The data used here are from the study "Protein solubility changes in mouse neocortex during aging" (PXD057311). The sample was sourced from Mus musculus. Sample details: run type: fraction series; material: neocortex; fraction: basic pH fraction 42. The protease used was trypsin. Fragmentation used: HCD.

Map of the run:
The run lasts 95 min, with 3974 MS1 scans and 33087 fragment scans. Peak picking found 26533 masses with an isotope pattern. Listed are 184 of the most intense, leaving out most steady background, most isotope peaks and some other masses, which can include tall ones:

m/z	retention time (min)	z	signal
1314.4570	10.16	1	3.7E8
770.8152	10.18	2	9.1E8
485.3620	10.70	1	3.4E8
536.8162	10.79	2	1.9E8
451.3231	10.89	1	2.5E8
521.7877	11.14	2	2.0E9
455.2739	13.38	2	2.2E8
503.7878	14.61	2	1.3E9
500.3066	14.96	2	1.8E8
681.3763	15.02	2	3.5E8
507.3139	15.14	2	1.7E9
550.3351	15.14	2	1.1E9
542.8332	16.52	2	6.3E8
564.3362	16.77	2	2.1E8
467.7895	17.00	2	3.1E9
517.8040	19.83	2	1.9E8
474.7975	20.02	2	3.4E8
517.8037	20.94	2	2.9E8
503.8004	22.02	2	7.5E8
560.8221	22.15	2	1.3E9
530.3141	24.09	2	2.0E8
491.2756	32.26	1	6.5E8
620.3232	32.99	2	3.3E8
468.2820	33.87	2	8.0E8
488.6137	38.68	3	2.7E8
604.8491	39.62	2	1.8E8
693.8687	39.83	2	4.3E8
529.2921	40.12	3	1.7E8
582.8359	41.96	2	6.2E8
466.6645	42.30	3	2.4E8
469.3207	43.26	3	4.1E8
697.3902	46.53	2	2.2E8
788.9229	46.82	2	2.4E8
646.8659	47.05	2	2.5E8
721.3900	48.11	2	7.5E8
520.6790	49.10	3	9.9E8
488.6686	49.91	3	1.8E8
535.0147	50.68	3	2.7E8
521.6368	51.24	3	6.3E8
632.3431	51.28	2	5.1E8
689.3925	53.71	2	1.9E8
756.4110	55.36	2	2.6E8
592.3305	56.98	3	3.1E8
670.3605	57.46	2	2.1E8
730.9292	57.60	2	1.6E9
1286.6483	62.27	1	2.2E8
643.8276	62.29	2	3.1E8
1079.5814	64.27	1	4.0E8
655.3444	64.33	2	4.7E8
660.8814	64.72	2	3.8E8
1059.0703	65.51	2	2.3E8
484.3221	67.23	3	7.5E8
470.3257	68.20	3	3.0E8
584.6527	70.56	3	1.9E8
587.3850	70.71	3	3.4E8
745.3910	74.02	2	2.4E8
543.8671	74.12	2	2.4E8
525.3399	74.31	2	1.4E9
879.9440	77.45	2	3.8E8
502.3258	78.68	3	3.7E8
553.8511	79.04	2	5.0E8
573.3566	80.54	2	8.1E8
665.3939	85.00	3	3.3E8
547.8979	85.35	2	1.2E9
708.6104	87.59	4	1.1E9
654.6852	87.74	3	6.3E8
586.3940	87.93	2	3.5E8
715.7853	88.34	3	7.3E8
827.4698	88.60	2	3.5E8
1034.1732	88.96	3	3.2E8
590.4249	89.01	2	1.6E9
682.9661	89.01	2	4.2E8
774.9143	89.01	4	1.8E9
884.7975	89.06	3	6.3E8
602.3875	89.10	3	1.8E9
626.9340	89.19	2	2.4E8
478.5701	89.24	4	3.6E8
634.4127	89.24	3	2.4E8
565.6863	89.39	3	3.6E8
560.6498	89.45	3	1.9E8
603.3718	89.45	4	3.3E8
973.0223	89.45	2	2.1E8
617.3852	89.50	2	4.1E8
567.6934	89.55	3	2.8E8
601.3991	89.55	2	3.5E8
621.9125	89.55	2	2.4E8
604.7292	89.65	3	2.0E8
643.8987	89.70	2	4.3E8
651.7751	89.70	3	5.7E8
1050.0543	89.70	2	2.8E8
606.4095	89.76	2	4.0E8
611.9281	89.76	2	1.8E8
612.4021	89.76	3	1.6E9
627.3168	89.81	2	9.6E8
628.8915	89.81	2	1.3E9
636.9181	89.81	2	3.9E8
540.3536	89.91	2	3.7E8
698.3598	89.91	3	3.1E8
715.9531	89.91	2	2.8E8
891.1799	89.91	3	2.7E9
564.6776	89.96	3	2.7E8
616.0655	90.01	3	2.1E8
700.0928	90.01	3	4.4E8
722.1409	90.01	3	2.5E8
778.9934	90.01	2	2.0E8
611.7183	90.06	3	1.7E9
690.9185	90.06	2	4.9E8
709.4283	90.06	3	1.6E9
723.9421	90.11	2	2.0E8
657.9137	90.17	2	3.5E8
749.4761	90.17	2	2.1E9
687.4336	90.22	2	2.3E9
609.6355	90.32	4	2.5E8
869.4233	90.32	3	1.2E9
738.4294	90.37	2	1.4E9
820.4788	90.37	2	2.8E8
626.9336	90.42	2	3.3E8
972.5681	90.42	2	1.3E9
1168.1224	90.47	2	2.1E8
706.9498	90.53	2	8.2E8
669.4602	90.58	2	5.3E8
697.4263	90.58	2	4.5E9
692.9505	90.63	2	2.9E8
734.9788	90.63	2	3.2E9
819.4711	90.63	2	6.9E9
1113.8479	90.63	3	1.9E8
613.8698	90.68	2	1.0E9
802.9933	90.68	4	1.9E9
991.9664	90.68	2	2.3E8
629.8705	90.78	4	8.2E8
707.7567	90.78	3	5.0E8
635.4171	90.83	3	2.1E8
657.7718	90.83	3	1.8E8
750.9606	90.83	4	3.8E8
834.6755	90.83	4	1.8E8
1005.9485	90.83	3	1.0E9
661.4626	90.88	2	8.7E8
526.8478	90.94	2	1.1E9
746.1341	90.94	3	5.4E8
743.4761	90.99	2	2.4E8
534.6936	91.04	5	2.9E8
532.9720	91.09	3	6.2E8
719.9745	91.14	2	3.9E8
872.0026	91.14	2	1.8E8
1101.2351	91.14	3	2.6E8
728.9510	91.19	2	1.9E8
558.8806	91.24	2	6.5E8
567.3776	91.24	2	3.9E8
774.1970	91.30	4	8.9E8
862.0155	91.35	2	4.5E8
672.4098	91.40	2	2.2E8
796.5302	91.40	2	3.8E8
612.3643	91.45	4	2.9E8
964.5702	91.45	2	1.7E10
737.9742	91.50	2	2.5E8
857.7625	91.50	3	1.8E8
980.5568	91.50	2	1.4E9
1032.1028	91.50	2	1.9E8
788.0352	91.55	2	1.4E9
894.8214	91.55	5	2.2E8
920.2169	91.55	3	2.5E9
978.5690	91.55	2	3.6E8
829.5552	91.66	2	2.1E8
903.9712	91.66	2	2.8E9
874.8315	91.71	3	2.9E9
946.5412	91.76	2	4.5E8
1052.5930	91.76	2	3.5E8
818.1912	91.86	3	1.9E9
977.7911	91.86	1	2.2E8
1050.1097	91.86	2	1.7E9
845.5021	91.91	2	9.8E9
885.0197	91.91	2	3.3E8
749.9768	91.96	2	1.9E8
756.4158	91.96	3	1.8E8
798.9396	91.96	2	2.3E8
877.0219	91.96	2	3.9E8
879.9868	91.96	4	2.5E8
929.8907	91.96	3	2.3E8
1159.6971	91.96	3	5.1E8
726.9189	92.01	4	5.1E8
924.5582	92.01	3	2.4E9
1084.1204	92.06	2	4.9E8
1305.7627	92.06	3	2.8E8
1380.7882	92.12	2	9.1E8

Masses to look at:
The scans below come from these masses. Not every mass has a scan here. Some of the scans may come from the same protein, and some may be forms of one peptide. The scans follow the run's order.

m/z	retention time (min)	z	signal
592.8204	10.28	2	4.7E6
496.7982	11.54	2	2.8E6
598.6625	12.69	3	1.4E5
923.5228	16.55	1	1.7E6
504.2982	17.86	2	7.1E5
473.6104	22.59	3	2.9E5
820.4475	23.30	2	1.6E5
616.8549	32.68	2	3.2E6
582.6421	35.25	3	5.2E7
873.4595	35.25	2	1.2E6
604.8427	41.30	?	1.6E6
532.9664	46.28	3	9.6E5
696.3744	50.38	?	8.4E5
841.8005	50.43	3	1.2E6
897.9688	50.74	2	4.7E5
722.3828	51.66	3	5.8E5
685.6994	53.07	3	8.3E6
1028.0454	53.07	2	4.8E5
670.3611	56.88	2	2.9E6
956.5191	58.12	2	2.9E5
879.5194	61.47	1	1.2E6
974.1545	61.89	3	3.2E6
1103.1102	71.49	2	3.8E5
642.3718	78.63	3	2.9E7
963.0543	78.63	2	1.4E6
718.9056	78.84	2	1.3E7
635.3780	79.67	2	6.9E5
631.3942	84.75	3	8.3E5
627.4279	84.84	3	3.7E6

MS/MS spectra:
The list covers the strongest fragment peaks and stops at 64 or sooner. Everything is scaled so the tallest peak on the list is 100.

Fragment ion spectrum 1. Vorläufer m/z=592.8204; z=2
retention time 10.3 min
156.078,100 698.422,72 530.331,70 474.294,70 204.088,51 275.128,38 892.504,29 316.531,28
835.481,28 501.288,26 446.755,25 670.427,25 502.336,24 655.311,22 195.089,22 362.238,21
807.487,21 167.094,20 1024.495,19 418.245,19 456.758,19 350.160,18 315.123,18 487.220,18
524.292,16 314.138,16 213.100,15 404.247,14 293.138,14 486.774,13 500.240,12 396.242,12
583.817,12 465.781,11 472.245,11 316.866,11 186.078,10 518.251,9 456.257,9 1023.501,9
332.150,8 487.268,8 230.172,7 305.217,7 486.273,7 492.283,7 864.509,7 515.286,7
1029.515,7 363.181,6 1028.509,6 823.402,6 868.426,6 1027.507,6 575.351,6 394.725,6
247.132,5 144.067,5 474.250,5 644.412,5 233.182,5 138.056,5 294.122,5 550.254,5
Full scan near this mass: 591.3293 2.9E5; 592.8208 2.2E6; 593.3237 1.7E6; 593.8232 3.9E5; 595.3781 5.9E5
Matched peaks: 156.078 (y1) | 167.094 (int. HG-CO) | 195.089 (int. HG) | 275.128 (y2-H2O) | 293.138 (y2) | 305.217 (cleaved tag) | 332.150 (y3-H2O) | 350.160 (y3) | 362.238 (b1) | 363.181 (int. PAHG) | 418.245 (b6^2+) | 446.755 (b7^2+) | 474.250 (int. PAPAH) | 487.220 (y4) | 500.240 (int. PAHGH) | 502.336 (a3) | 515.286 (b8^2+) | 530.331 (b3) | 583.817 (prec-H2O^2+) | 655.311 (y6) | 670.427 (a5) | 698.422 (b5) | 807.487 (a6) | 823.402 (y8) | 835.481 (b6) | 864.509 (a7) | 892.504 (b7)
Suggested sequence: [+304.2071]-GPAPAHGHH 99%

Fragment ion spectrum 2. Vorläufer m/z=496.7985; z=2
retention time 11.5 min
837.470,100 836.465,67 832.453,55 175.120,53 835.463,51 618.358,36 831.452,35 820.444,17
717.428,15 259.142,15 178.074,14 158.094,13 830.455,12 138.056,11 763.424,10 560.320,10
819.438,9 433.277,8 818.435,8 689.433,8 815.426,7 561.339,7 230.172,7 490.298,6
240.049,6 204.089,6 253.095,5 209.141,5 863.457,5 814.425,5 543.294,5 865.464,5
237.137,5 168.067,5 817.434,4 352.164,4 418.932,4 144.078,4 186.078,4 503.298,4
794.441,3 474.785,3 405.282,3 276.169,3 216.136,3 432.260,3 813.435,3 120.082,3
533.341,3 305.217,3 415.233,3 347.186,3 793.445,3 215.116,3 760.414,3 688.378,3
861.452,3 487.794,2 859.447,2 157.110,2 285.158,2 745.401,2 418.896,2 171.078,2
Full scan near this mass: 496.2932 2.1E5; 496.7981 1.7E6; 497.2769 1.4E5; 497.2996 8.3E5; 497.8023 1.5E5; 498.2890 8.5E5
Matched peaks: 157.110 (y1-H2O) | 158.094 (y1-NH3) | 175.120 (y1) | 259.142 (y2-NH3) | 276.169 (y2) | 285.158 (int. GAGV) | 305.217 (cleaved tag) | 405.282 (a1) | 415.233 (y4-NH3) | 432.260 (y4) | 433.277 (b1) | 487.794 (prec-H2O^2+) | 490.298 (b2) | 503.298 (y5) | 533.341 (a3) | 543.294 (y6-NH3) | 560.320 (y6) | 561.339 (b3) | 618.358 (b4) | 689.433 (a5) | 717.428 (b5)
Suggested sequence: [+304.2071]-QGAGVTR 99%

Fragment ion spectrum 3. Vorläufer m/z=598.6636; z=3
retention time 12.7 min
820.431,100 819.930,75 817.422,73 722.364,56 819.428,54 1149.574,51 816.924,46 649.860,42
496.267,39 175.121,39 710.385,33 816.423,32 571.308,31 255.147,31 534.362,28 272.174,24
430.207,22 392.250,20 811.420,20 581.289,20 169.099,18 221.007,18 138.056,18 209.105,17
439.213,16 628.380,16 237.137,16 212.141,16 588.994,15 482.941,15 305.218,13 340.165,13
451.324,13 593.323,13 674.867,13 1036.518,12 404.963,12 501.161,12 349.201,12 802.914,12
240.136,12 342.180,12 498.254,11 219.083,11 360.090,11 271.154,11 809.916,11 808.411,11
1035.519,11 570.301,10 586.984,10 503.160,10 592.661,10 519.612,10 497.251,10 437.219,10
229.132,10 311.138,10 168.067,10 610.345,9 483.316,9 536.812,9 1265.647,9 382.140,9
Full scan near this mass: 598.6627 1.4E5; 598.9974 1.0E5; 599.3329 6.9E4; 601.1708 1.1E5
Matched peaks: 175.121 (y1) | 255.147 (y2-NH3) | 272.174 (y2) | 305.218 (cleaved tag) | 342.180 (y3-NH3) | 392.250 (b1) | 496.267 (y4) | 498.254 (y9^2+) | 536.812 (b8^2+) | 592.661 (prec-H2O^3+) | 628.380 (b3-NH3) | 649.860 (b10^2+) | 722.364 (y6) | 1149.574 (y11)
Suggested sequence: [+304.2071]-SPRPGSSVPEHSPR 99%

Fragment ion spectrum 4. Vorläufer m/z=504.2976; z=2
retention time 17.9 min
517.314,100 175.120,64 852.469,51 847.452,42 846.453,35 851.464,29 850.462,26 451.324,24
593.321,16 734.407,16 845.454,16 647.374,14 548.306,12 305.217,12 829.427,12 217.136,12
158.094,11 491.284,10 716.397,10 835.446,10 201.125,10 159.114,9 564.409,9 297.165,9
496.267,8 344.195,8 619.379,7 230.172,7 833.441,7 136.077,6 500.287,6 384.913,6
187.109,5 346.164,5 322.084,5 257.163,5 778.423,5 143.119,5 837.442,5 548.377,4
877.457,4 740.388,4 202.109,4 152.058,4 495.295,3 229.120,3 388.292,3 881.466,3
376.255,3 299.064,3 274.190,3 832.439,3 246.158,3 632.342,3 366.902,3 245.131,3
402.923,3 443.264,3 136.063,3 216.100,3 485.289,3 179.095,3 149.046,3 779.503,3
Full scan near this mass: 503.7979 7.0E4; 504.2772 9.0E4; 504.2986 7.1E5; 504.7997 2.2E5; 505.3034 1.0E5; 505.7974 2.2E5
Matched peaks: 158.094 (y1-NH3) | 175.120 (y1) | 257.163 (y2-NH3) | 274.190 (y2) | 305.217 (cleaved tag) | 344.195 (y3-NH3) | 376.255 (b1) | 443.264 (y4-NH3) | 491.284 (b2) | 495.295 (prec-H2O^2+) | 500.287 (y5-NH3) | 517.314 (y5) | 548.306 (b3) | 619.379 (a4) | 632.342 (y6) | 647.374 (b4) | 716.397 (b5-H2O) | 734.407 (b5)
Suggested sequence: [+304.2071]-ADGVSVR 99%

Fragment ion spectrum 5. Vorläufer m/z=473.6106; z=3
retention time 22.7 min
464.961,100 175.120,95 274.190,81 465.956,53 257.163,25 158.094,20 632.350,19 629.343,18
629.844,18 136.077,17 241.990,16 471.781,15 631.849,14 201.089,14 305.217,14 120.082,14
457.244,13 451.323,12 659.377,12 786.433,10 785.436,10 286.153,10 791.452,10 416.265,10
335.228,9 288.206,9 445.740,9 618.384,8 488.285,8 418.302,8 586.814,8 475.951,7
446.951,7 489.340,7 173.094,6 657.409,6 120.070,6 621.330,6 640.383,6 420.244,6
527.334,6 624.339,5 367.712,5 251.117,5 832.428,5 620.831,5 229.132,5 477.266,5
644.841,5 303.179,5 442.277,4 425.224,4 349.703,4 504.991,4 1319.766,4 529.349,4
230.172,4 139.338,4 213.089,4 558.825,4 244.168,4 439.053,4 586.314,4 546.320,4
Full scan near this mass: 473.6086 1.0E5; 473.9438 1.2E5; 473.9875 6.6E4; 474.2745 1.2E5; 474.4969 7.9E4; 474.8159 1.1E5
Matched peaks: 158.094 (y1-NH3) | 175.120 (y1) | 286.153 (y2-NH3) | 303.179 (y2) | 305.217 (cleaved tag) | 416.265 (y3) | 445.740 (b5^2+) | 471.781 (y7^2+) | 477.266 (b2) | 529.349 (y4) | 558.825 (b7^2+) | 640.383 (y5-NH3) | 657.409 (y5)
Suggested sequence: [+304.2071]-GDREQLLQR 99%

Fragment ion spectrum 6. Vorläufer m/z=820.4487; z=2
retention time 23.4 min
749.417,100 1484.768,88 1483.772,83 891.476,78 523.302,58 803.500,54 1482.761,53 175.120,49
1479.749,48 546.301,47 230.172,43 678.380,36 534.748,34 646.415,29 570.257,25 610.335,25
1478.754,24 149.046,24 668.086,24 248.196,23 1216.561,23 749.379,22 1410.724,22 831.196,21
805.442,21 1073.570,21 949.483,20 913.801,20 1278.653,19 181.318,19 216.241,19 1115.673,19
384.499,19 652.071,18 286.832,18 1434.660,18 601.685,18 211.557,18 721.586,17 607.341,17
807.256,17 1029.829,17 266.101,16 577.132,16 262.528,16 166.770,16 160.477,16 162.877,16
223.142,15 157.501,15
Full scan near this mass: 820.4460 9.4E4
Matched peaks: 175.120 (y1) | 523.302 (y5) | 607.341 (b4) | 610.335 (y6) | 678.380 (b5) | 749.417 (b6) | 891.476 (y9) | 1278.653 (y14)
Suggested sequence: [+304.2071]-GSSAAAPPSSPPPGR 99%

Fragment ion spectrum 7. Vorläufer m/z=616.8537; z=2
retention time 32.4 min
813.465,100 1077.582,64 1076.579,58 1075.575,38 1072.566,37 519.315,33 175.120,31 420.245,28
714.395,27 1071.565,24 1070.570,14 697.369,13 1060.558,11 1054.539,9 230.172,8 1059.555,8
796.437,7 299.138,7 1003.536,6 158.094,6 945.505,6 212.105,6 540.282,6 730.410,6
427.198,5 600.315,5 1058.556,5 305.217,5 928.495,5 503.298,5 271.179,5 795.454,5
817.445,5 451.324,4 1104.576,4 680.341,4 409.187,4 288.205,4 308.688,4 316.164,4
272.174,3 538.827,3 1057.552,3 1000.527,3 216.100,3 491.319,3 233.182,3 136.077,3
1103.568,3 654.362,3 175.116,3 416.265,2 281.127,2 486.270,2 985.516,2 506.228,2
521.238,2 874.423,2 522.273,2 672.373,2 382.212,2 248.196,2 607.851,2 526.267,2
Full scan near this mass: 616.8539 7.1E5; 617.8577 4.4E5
Matched peaks: 158.094 (y1-NH3) | 175.120 (y1) | 212.105 (int. PN) | 216.100 (int. SQ) | 271.179 (y2-NH3) | 281.127 (int. PNS-H2O) | 288.205 (y2) | 299.138 (int. PNS) | 305.217 (cleaved tag) | 416.265 (y3) | 420.245 (b1) | 427.198 (int. PNSQ) | 486.270 (y4-NH3) | 491.319 (a2) | 503.298 (y4) | 519.315 (b2) | 540.282 (int. PNSQL) | 600.315 (y5-NH3) | 607.851 (prec-H2O^2+) | 697.369 (y6-NH3) | 714.395 (y6) | 730.410 (b4) | 795.454 (y7-H2O) | 796.437 (y7-NH3) | 813.465 (y7) | 817.445 (b5) | 945.505 (b6)
Suggested sequence: [+304.2071]-DVPNSQLR 99%

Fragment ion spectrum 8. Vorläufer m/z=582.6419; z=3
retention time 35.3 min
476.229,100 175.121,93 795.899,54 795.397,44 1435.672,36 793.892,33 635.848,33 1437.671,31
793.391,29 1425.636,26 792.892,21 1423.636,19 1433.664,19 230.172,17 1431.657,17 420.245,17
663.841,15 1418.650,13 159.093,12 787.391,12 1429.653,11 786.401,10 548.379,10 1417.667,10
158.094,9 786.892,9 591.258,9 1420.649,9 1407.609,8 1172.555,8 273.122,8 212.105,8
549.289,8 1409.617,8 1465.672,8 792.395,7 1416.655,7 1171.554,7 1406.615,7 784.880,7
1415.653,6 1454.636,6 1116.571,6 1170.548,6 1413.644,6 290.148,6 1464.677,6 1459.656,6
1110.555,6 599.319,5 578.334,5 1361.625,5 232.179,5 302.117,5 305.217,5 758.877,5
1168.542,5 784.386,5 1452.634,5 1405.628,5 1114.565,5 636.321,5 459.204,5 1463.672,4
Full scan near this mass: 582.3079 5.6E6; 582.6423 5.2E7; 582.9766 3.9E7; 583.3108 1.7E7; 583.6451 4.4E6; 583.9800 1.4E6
Matched peaks: 158.094 (y1-NH3) | 159.093 (imm. W) | 175.121 (y1) | 273.122 (y2-NH3) | 290.148 (y2) | 305.217 (cleaved tag) | 420.245 (b1) | 459.204 (y3-NH3) | 476.229 (y3) | 549.289 (b2) | 578.334 (b5^2+) | 591.258 (y4) | 599.319 (y7^2+) | 635.848 (b6^2+) | 636.321 (b3) | 663.841 (y8^2+) | 786.401 (b8^2+)
Suggested sequence: [+304.2071]-DESSK[+304.2071]DWDR 99%

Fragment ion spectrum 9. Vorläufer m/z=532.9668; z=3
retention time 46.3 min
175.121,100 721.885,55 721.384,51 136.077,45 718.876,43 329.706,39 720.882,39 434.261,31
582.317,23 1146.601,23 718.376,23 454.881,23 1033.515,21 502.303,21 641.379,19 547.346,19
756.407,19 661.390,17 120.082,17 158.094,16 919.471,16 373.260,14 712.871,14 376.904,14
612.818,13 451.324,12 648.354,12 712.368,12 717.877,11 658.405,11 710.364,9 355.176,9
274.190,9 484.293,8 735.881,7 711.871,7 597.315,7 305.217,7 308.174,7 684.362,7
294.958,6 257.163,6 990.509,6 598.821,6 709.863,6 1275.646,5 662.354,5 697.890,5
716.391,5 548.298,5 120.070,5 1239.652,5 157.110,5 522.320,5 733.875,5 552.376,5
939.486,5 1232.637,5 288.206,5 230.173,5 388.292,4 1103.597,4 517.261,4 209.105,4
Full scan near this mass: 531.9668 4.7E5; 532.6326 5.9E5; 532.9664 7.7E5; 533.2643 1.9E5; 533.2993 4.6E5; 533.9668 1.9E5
Matched peaks: 136.077 (imm. Y) | 157.110 (y1-H2O) | 158.094 (y1-NH3) | 175.121 (y1) | 257.163 (y2-NH3) | 274.190 (y2) | 305.217 (cleaved tag) | 329.706 (y5^2+) | 373.260 (y3) | 434.261 (b1) | 484.293 (y4-H2O) | 502.303 (y4) | 517.261 (y8-NH3^2+) | 547.346 (b2) | 548.298 (b6^2+) | 582.317 (y9^2+) | 612.818 (b7^2+) | 641.379 (y5-NH3) | 658.405 (y5) | 661.390 (b3) | 662.354 (b8^2+) | 756.407 (y6-NH3) | 919.471 (y7-NH3) | 939.486 (b5) | 1033.515 (y8-NH3) | 1146.601 (y9-NH3)
Suggested sequence: [+304.2071]-ELNYDREVVR 99%

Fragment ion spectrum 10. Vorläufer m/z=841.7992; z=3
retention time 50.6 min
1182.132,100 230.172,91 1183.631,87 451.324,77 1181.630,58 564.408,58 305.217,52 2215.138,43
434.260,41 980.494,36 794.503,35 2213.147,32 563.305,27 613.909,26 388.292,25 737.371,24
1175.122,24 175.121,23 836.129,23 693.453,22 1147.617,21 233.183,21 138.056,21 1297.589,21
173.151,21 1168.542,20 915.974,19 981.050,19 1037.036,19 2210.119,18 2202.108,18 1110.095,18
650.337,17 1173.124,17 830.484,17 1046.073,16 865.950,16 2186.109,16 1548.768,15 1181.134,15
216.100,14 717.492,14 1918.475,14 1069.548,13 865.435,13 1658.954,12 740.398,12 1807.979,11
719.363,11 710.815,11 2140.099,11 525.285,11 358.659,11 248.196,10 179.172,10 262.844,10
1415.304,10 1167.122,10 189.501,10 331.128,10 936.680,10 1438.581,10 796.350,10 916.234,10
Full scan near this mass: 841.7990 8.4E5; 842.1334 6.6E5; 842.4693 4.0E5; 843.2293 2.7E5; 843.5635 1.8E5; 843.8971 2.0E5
Matched peaks: 305.217 (cleaved tag) | 434.260 (b1) | 451.324 (y1) | 563.305 (b2) | 564.408 (y2) | 613.909 (y5^2+) | 650.337 (b3) | 693.453 (y3) | 719.363 (b4-H2O) | 737.371 (b4) | 794.503 (y4) | 836.129 (prec-NH3^3+) | 865.435 (b5) | 915.974 (b11^2+) | 980.494 (b12^2+) | 981.050 (y12^2+) | 1037.036 (b13^2+) | 1168.542 (b8) | 1297.589 (b9) | 1658.954 (y9)
Suggested sequence: [+304.2071]-EESSQSSEEK[+304.2071]TELK[+304.2071] 99%

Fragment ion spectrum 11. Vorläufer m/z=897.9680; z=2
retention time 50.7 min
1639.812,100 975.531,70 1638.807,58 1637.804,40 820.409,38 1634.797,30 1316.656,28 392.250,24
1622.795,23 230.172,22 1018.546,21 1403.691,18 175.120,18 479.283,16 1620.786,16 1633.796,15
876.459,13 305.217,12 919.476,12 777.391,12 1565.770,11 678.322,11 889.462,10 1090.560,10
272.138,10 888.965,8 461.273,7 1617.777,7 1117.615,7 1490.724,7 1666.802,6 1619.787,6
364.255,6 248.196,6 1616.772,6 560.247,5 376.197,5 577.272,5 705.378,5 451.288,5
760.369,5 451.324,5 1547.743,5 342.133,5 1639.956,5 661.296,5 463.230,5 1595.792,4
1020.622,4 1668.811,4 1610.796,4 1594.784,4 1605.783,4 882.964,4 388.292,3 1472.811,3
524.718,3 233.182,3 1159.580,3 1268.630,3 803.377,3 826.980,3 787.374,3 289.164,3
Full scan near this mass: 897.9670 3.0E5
Matched peaks: 175.120 (y1) | 272.138 (y2-NH3) | 289.164 (y2) | 305.217 (cleaved tag) | 342.133 (int. PED) | 364.255 (a1) | 376.197 (y3) | 392.250 (b1) | 451.288 (a2) | 461.273 (b2-H2O) | 463.230 (y4) | 479.283 (b2) | 560.247 (y5-NH3) | 577.272 (y5) | 661.296 (y6-NH3) | 678.322 (y6) | 705.378 (b4) | 760.369 (y7-NH3) | 777.391 (y7) | 820.409 (b5) | 876.459 (y8) | 888.965 (prec-H2O^2+) | 889.462 (prec-NH3^2+) | 919.476 (b6) | 975.531 (y9) | 1018.546 (b7) | 1090.560 (y10) | 1117.615 (b8) | 1316.656 (y12) | 1403.691 (y13)
Suggested sequence: [+304.2071]-SSPEDVVVTNSSNR 99%

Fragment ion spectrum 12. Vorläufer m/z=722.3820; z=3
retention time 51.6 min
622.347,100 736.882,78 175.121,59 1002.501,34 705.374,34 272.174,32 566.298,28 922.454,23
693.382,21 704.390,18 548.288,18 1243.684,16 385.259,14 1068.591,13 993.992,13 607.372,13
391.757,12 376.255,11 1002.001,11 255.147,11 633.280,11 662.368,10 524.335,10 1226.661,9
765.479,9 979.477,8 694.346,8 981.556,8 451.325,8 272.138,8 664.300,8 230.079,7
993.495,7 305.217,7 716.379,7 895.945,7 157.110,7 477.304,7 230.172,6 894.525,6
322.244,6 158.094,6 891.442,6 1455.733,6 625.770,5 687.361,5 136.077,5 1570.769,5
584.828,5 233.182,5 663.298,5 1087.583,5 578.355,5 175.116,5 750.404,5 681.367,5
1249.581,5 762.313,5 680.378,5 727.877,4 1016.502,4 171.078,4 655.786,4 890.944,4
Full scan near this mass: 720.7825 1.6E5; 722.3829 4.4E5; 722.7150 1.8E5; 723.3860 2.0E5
Matched peaks: 157.110 (y1-H2O) | 158.094 (y1-NH3) | 175.121 (y1) | 230.079 (int. DGG) | 255.147 (y2-NH3) | 272.174 (y2) | 305.217 (cleaved tag) | 376.255 (b1) | 385.259 (y3) | 391.757 (y6^2+) | 477.304 (b2) | 524.335 (y4-NH3) | 578.355 (b3) | 584.828 (y10-H2O^2+) | 622.347 (y11^2+) | 693.382 (b4) | 716.379 (prec-H2O^3+) | 727.877 (y14-H2O^2+) | 736.882 (y14^2+) | 750.404 (b5) | 765.479 (y6-NH3) | 890.944 (b15^2+) | 891.442 (b15^2+ isotope) | 894.525 (y7-NH3) | 922.454 (b7) | 979.477 (b8) | 981.556 (y8-NH3) | 1068.591 (y9-NH3) | 1226.661 (y11-NH3) | 1243.684 (y11) | 1455.733 (y14-NH3) | 1570.769 (y15-NH3)
Suggested sequence: [+304.2071]-ATTDGGDGTSSEQIRIPR 99%

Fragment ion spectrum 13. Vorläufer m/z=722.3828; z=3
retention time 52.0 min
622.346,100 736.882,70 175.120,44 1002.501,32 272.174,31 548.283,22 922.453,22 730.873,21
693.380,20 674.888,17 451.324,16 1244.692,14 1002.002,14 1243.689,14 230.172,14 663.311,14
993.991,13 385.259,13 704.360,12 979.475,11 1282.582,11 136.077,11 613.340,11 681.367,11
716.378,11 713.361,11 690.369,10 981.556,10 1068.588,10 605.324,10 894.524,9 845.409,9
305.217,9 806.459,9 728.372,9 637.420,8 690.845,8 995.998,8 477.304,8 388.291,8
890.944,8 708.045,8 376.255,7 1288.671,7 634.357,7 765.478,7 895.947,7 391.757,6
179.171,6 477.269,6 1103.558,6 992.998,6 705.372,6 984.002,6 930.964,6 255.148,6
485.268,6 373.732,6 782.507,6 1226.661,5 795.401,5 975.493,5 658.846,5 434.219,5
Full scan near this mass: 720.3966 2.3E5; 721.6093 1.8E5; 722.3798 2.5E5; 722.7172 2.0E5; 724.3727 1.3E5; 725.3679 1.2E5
Same precursor as scan 12 and at about the same time. The peaks in common include that scan's b15^2+, y1, y2, y3, y6^2+, y11, y11^2+ and y14^2+.
Matched peaks: 175.120 (y1) | 255.148 (y2-NH3) | 272.174 (y2) | 305.217 (cleaved tag) | 376.255 (b1) | 385.259 (y3) | 391.757 (y6^2+) | 477.304 (b2) | 613.340 (y11-H2O^2+) | 622.346 (y11^2+) | 637.420 (y5-NH3) | 693.380 (b4) | 716.378 (prec-H2O^3+) | 728.372 (y14-NH3^2+) | 736.882 (y14^2+) | 765.478 (y6-NH3) | 782.507 (y6) | 890.944 (b15^2+) | 894.524 (y7-NH3) | 922.453 (b7) | 979.475 (b8) | 981.556 (y8-NH3) | 1068.588 (y9-NH3) | 1226.661 (y11-NH3) | 1243.689 (y11) | 1244.692 (y11 isotope)
Suggested sequence: [+304.2071]-ATTDGGDGTSSEQIRIPR 99%

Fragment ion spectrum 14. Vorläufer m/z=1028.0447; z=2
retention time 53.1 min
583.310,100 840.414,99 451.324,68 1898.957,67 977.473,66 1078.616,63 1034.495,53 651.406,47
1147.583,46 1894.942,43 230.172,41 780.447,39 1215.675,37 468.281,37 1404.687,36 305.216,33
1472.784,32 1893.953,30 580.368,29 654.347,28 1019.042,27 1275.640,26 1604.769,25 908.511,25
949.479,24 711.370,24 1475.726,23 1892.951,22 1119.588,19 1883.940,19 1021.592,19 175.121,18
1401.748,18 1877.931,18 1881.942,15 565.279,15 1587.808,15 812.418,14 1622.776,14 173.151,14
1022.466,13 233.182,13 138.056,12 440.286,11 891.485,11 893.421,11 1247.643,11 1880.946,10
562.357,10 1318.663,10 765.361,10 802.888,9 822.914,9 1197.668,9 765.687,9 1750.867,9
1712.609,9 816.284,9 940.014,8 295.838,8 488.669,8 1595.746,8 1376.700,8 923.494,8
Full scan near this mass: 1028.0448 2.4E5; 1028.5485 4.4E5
Matched peaks: 305.216 (cleaved tag) | 440.286 (a1) | 451.324 (y1) | 468.281 (b1) | 562.357 (y2-H2O) | 580.368 (y2) | 583.310 (b2) | 651.406 (y3) | 654.347 (b3) | 711.370 (b4) | 780.447 (y4) | 802.888 (b12^2+) | 812.418 (a5) | 840.414 (b5) | 891.485 (y5-NH3) | 908.511 (y5) | 949.479 (a6) | 977.473 (b6) | 1019.042 (prec-H2O^2+) | 1021.592 (y6) | 1034.495 (b7) | 1078.616 (y7) | 1119.588 (a8) | 1147.583 (b8) | 1197.668 (y8-H2O) | 1215.675 (y8) | 1247.643 (a9) | 1275.640 (b9) | 1401.748 (y10) | 1404.687 (b10) | 1472.784 (y11) | 1475.726 (b11) | 1587.808 (y12) | 1604.769 (b12)
Suggested sequence: [+304.2071]-YDAGEHGLQEAEK[+304.2071] 99%

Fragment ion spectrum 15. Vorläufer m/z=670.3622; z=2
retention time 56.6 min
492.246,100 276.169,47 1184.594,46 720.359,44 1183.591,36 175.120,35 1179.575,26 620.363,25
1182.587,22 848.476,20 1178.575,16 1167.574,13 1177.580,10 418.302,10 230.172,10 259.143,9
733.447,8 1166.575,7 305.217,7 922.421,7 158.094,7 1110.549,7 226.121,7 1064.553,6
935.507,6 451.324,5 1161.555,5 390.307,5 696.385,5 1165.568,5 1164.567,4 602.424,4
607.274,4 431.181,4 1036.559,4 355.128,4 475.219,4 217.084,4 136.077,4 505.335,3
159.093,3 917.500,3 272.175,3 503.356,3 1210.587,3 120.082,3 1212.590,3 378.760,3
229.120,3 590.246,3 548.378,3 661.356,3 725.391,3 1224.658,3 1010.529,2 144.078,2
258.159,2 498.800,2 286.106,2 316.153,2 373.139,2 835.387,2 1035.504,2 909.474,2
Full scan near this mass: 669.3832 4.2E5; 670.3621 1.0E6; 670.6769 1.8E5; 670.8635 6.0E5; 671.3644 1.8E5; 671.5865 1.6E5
Matched peaks: 158.094 (y1-NH3) | 175.120 (y1) | 217.084 (int. SE) | 229.120 (int. DL) | 258.159 (y2-H2O) | 259.143 (y2-NH3) | 276.169 (y2) | 305.217 (cleaved tag) | 316.153 (int. SDL) | 390.307 (a1) | 418.302 (b1) | 431.181 (int. SDLD) | 475.219 (y4-NH3) | 492.246 (y4) | 505.335 (b2) | 590.246 (y5-NH3) | 607.274 (y5) | 620.363 (b3) | 661.356 (prec-H2O^2+) | 720.359 (y6) | 733.447 (b4) | 835.387 (y7) | 848.476 (b5) | 917.500 (b6-H2O) | 922.421 (y8) | 935.507 (b6) | 1036.559 (a7) | 1064.553 (b7)
Suggested sequence: [+304.2071]-LSDLDSETR 99%

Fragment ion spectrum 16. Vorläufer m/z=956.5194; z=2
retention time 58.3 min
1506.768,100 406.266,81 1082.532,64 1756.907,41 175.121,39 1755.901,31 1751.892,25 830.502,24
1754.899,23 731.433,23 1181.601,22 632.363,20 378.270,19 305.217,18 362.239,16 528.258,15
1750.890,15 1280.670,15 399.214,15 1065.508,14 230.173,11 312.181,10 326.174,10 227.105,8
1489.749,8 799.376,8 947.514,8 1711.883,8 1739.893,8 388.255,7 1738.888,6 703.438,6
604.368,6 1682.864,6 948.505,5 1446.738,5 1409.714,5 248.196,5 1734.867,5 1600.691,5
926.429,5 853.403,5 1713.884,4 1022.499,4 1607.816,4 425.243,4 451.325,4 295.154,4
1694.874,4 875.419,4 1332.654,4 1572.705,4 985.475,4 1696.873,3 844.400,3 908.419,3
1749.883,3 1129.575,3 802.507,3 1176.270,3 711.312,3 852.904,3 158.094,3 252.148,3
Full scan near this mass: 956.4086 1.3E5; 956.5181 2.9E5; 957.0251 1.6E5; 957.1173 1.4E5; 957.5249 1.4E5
Matched peaks: 158.094 (y1-NH3) | 175.121 (y1) | 227.105 (int. PE) | 295.154 (y2-NH3) | 305.217 (cleaved tag) | 312.181 (y2) | 326.174 (int. PEV) | 378.270 (a1) | 399.214 (y3) | 406.266 (b1) | 425.243 (int. PEVV) | 528.258 (y4) | 604.368 (a3) | 632.363 (b3) | 703.438 (a4) | 711.312 (y6-NH3) | 731.433 (b4) | 799.376 (y7) | 802.507 (a5) | 830.502 (b5) | 947.514 (prec-H2O^2+) | 985.475 (y9) | 1065.508 (y10-NH3) | 1082.532 (y10) | 1181.601 (y11) | 1280.670 (y12) | 1409.714 (y13) | 1489.749 (y14-NH3) | 1506.768 (y14)
Suggested sequence: [+304.2071]-TPEVVPSVAAEESHR 99%

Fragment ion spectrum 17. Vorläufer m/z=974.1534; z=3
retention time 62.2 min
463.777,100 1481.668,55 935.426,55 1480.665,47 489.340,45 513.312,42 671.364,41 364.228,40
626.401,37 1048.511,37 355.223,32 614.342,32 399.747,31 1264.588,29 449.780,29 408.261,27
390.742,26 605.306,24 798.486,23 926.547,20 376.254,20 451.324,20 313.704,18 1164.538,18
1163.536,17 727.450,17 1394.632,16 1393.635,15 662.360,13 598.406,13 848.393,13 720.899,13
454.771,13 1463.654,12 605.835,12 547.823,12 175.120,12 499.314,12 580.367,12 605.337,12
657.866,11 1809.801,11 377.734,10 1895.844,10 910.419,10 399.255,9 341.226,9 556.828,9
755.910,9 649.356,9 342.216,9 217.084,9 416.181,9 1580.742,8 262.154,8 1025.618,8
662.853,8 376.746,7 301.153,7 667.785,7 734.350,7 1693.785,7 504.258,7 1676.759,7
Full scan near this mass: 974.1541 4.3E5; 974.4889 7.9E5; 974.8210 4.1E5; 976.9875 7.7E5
Matched peaks: 175.120 (y1) | 217.084 (int. SE) | 262.154 (y2) | 301.153 (int. TAQ) | 313.704 (b3^2+) | 355.223 (b4-H2O^2+) | 364.228 (b4^2+) | 376.254 (b1) | 390.742 (b5-H2O^2+) | 399.747 (b5^2+) | 416.181 (int. VSDN) | 454.771 (b6-H2O^2+) | 463.777 (b6^2+) | 489.340 (b2) | 504.258 (y4) | 513.312 (b7^2+) | 547.823 (b8-H2O^2+) | 556.828 (b8^2+) | 598.406 (a3) | 605.306 (y5) | 605.337 (b9-H2O^2+) | 605.835 (b9-H2O^2+ isotope) | 614.342 (b9^2+) | 626.401 (b3) | 662.360 (b10-H2O^2+) | 662.853 (b10-NH3^2+) | 671.364 (b10^2+) | 720.899 (b11^2+) | 727.450 (b4) | 734.350 (y6) | 798.486 (b5) | 848.393 (y7) | 926.547 (b6) | 935.426 (y8) | 1025.618 (b7) | 1048.511 (y9) | 1163.536 (y10) | 1164.538 (y10 isotope) | 1264.588 (y11) | 1393.635 (y12) | 1394.632 (y12 isotope) | 1480.665 (y13) | 1481.668 (y13 isotope) | 1676.759 (y15-NH3) | 1693.785 (y15) | 1895.844 (y17)
Suggested sequence: [+304.2071]-ALHTAQVSDNVSETDISNETQNSR 99%

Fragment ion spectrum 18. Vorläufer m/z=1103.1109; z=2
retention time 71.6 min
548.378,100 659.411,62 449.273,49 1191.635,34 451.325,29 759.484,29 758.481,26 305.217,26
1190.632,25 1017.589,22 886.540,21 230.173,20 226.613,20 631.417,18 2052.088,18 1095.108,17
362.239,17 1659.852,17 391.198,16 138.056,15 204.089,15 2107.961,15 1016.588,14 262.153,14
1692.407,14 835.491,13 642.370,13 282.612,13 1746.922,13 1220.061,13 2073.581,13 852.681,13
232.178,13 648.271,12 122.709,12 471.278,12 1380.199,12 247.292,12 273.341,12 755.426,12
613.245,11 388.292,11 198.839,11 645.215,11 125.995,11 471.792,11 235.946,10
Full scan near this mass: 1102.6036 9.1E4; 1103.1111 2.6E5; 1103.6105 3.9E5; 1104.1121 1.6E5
Matched peaks: 305.217 (cleaved tag) | 362.239 (b1) | 449.273 (b2) | 451.325 (y1) | 548.378 (y2) | 631.417 (a4) | 659.411 (b4) | 758.481 (b5) | 835.491 (y5) | 886.540 (b6) | 1190.632 (y8) | 1191.635 (y8 isotope)
Suggested sequence: [+304.2071]-GSPIVQEPEEASEPK[+304.2071] 99%

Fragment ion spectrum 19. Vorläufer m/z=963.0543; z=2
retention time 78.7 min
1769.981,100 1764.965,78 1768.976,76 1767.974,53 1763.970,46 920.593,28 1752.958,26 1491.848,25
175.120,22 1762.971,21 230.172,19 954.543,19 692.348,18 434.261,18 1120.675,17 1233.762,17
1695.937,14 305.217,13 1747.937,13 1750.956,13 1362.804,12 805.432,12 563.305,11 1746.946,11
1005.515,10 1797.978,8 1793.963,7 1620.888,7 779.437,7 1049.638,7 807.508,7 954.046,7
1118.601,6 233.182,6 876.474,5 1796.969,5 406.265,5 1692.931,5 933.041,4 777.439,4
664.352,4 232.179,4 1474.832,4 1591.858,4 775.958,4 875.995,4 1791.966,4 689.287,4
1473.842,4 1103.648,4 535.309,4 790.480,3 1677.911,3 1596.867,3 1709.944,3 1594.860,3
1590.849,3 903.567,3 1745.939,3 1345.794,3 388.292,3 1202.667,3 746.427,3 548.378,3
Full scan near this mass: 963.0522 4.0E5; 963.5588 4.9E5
Matched peaks: 175.120 (y1) | 305.217 (cleaved tag) | 406.265 (a1) | 434.261 (b1) | 535.309 (a2) | 563.305 (b2) | 664.352 (a3) | 692.348 (b3) | 746.427 (y10^2+) | 775.958 (b8^2+) | 777.439 (a4) | 790.480 (y4-NH3) | 805.432 (b4) | 807.508 (y4) | 875.995 (b10^2+) | 876.474 (b5) | 903.567 (y5-NH3) | 920.593 (y5) | 954.046 (prec-H2O^2+) | 954.543 (prec-NH3^2+) | 1005.515 (b6) | 1049.638 (y6) | 1103.648 (y7-NH3) | 1118.601 (b7) | 1120.675 (y7) | 1233.762 (y8) | 1362.804 (y9) | 1473.842 (y10-H2O) | 1474.832 (y10-NH3) | 1491.848 (y10)
Suggested sequence: [+304.2071]-EEEIAELK[+304.2071]AER 99%

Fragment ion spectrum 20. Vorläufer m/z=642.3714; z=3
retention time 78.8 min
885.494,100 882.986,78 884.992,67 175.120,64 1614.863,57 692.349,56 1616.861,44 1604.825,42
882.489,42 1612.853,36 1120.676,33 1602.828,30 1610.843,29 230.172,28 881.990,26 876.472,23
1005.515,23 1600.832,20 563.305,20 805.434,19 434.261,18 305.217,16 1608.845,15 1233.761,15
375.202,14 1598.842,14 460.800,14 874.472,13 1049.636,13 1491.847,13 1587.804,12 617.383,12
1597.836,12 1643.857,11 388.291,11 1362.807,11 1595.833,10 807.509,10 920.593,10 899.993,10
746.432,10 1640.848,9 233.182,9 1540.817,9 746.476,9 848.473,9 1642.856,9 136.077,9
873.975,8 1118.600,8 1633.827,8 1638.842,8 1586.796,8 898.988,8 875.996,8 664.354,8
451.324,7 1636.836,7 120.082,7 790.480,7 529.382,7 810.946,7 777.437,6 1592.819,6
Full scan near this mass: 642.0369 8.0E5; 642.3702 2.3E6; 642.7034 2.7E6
The same neutral mass as scan 19, at another charge and at about the same time. Recurring here: scan 19's y4, y5, y6, y7, y8, y9, y10 and y10^2+.
Matched peaks: 175.120 (y1) | 305.217 (cleaved tag) | 375.202 (y3) | 434.261 (b1) | 460.800 (y5^2+) | 563.305 (b2) | 617.383 (y8^2+) | 664.354 (a3) | 692.349 (b3) | 746.432 (y10^2+) | 746.476 (int. AELK[+304.2071]) | 777.437 (a4) | 790.480 (y4-NH3) | 805.434 (b4) | 807.509 (y4) | 848.473 (a5) | 875.996 (b10^2+) | 876.472 (b5) | 920.593 (y5) | 1005.515 (b6) | 1049.636 (y6) | 1118.600 (b7) | 1120.676 (y7) | 1233.761 (y8) | 1362.807 (y9) | 1491.847 (y10)
Suggested sequence: [+304.2071]-EEEIAELK[+304.2071]AER 99%

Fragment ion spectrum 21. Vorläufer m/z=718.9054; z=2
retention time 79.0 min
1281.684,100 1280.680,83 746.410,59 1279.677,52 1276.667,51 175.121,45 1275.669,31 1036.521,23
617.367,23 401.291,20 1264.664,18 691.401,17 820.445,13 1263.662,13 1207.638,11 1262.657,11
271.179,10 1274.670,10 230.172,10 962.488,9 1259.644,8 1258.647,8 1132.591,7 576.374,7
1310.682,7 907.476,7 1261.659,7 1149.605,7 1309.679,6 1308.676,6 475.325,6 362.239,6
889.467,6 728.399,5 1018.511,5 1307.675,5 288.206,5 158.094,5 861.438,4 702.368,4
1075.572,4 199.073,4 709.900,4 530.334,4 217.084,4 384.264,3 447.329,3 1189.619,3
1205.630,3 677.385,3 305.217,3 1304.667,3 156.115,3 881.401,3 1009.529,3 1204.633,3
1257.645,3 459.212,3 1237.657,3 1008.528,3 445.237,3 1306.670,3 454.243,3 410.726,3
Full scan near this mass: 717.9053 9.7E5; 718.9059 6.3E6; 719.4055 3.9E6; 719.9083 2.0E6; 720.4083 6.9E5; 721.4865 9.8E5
Matched peaks: 158.094 (y1-NH3) | 175.121 (y1) | 271.179 (y2-NH3) | 288.206 (y2) | 305.217 (cleaved tag) | 362.239 (b1) | 384.264 (y3-NH3) | 401.291 (y3) | 447.329 (a2) | 459.212 (int. LTDE) | 475.325 (b2) | 530.334 (y4) | 576.374 (b3) | 617.367 (y5) | 691.401 (b4) | 709.900 (prec-H2O^2+) | 728.399 (y6-H2O) | 746.410 (y6) | 820.445 (b5) | 861.438 (y7) | 889.467 (b6-H2O) | 907.476 (b6) | 962.488 (y8) | 1008.528 (a7) | 1009.529 (a7 isotope) | 1018.511 (b7-H2O) | 1036.521 (b7) | 1075.572 (y9) | 1149.605 (b8)
Suggested sequence: [+304.2071]-GLTDESEILR 99%

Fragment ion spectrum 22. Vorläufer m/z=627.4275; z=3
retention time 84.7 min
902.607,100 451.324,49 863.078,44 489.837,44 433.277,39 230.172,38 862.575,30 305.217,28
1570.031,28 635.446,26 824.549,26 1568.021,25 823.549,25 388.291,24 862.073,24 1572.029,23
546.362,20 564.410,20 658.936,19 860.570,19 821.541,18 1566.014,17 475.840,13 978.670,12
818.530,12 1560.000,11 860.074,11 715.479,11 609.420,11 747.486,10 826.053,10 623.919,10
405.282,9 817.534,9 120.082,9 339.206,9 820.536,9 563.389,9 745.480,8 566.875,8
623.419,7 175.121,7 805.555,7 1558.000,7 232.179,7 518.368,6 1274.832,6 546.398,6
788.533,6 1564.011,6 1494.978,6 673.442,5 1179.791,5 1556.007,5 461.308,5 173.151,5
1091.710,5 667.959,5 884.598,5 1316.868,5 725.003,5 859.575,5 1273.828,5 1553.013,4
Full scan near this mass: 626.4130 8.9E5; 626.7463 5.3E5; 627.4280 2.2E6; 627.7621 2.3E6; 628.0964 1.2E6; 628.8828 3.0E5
Matched peaks: 305.217 (cleaved tag) | 339.206 (int. PGLA) | 405.282 (a1) | 433.277 (b1) | 451.324 (y1) | 489.837 (b3^2+) | 518.368 (a2) | 546.362 (b2) | 546.398 (y2-H2O) | 564.410 (y2) | 566.875 (b5^2+) | 623.419 (b6^2+) | 623.919 (b6^2+ isotope) | 635.446 (y3) | 658.936 (b7^2+) | 667.959 (y7^2+) | 715.479 (b8^2+) | 788.533 (y5-NH3) | 805.555 (y5) | 902.607 (y6) | 978.670 (b3) | 1316.868 (b7)
Suggested sequence: [+304.2071]-QLK[+304.2071]PGLAIK[+304.2071] 99%

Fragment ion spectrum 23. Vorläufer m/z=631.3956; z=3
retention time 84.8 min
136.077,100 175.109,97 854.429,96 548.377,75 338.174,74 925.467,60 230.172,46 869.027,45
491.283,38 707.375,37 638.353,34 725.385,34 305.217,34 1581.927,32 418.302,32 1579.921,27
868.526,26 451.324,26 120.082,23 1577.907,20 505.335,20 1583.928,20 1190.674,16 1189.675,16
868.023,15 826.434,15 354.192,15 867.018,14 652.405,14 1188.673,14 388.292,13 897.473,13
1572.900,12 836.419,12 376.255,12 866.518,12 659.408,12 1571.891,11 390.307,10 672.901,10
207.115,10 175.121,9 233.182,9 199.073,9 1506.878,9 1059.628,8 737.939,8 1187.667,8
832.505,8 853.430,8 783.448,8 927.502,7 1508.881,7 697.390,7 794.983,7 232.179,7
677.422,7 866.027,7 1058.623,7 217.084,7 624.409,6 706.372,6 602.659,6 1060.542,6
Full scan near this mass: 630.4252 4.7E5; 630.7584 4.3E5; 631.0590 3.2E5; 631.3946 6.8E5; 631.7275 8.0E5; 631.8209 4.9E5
Matched peaks: 120.082 (imm. F) | 305.217 (cleaved tag) | 390.307 (a1) | 418.302 (b1) | 451.324 (y1) | 505.335 (b2) | 548.377 (y2) | 624.409 (a3) | 652.405 (b3) | 659.408 (y3-H2O) | 672.901 (b6^2+) | 677.422 (y3) | 737.939 (y7^2+) | 783.448 (b4)
Suggested sequence: [+304.2071]-LSFMK[+304.2071]EPK[+304.2071] 99%

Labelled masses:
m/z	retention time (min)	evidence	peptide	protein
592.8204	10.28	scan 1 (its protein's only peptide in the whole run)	[+304.2071]-GPAPAHGHH	Atp5mj (rests on one peptide)
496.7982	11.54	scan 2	[+304.2071]-QGAGVTR	Ank2
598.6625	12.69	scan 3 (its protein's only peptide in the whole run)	[+304.2071]-SPRPGSSVPEHSPR	Ulk1 (rests on one peptide)
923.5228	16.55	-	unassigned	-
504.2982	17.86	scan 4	[+304.2071]-ADGVSVR	Ppfia3
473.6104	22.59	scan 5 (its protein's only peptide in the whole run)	[+304.2071]-GDREQLLQR	Ywhah (rests on one peptide)
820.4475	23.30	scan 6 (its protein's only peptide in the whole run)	[+304.2071]-GSSAAAPPSSPPPGR	Stk32c (rests on one peptide)
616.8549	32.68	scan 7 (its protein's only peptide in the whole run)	[+304.2071]-DVPNSQLR	Ythdf2 (rests on one peptide)
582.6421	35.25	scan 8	[+304.2071]-DESSK[+304.2071]DWDR	Ppfia3
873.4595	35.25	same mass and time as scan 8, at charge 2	[+304.2071]-DESSK[+304.2071]DWDR	Ppfia3
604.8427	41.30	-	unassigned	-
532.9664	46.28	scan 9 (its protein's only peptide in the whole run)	[+304.2071]-ELNYDREVVR	Pou6f1 (rests on one peptide)
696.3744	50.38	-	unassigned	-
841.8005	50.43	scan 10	[+304.2071]-EESSQSSEEK[+304.2071]TELK[+304.2071]	Ank2
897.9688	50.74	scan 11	[+304.2071]-SSPEDVVVTNSSNR	Ank2
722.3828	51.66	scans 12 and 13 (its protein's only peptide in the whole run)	[+304.2071]-ATTDGGDGTSSEQIRIPR	Cntn3 (rests on one peptide)
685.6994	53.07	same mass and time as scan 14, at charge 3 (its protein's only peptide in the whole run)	[+304.2071]-YDAGEHGLQEAEK[+304.2071]	Usp7 (rests on one peptide)
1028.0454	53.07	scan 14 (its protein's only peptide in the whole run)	[+304.2071]-YDAGEHGLQEAEK[+304.2071]	Usp7 (rests on one peptide)
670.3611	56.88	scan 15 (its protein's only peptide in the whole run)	[+304.2071]-LSDLDSETR	Nudc (rests on one peptide)
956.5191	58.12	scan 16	[+304.2071]-TPEVVPSVAAEESHR	Ank2
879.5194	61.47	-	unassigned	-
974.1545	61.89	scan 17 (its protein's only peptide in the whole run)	[+304.2071]-ALHTAQVSDNVSETDISNETQNSR	Myrip (rests on one peptide)
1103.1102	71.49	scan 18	[+304.2071]-GSPIVQEPEEASEPK[+304.2071]	Ank2
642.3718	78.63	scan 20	[+304.2071]-EEEIAELK[+304.2071]AER	Ppfia3
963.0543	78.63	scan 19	[+304.2071]-EEEIAELK[+304.2071]AER	Ppfia3
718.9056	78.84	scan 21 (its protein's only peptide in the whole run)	[+304.2071]-GLTDESEILR	Hid1 (rests on one peptide)
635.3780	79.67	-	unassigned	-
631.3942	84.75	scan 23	[+304.2071]-LSFMK[+304.2071]EPK[+304.2071]	Ank2
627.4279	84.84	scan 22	[+304.2071]-QLK[+304.2071]PGLAIK[+304.2071]	Ank2

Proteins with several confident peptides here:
- Scans 2, 10, 11, 16, 18, 22 and 23: 7 peptides of Ankyrin-2 (Ank2, Q8C8R3). These scans cover residues 1395-1402, 1660-1668, 1683-1696, 2059-2073, 2255-2261, 2923-2936 and 3763-3777 of its 3898 residues.
- Scans 4, 8, 19 and 20: 3 peptides of Liprin-alpha-3 (Ppfia3, P60469). These scans cover residues 100-110, 551-559 and 1184-1190 of its 1194 residues.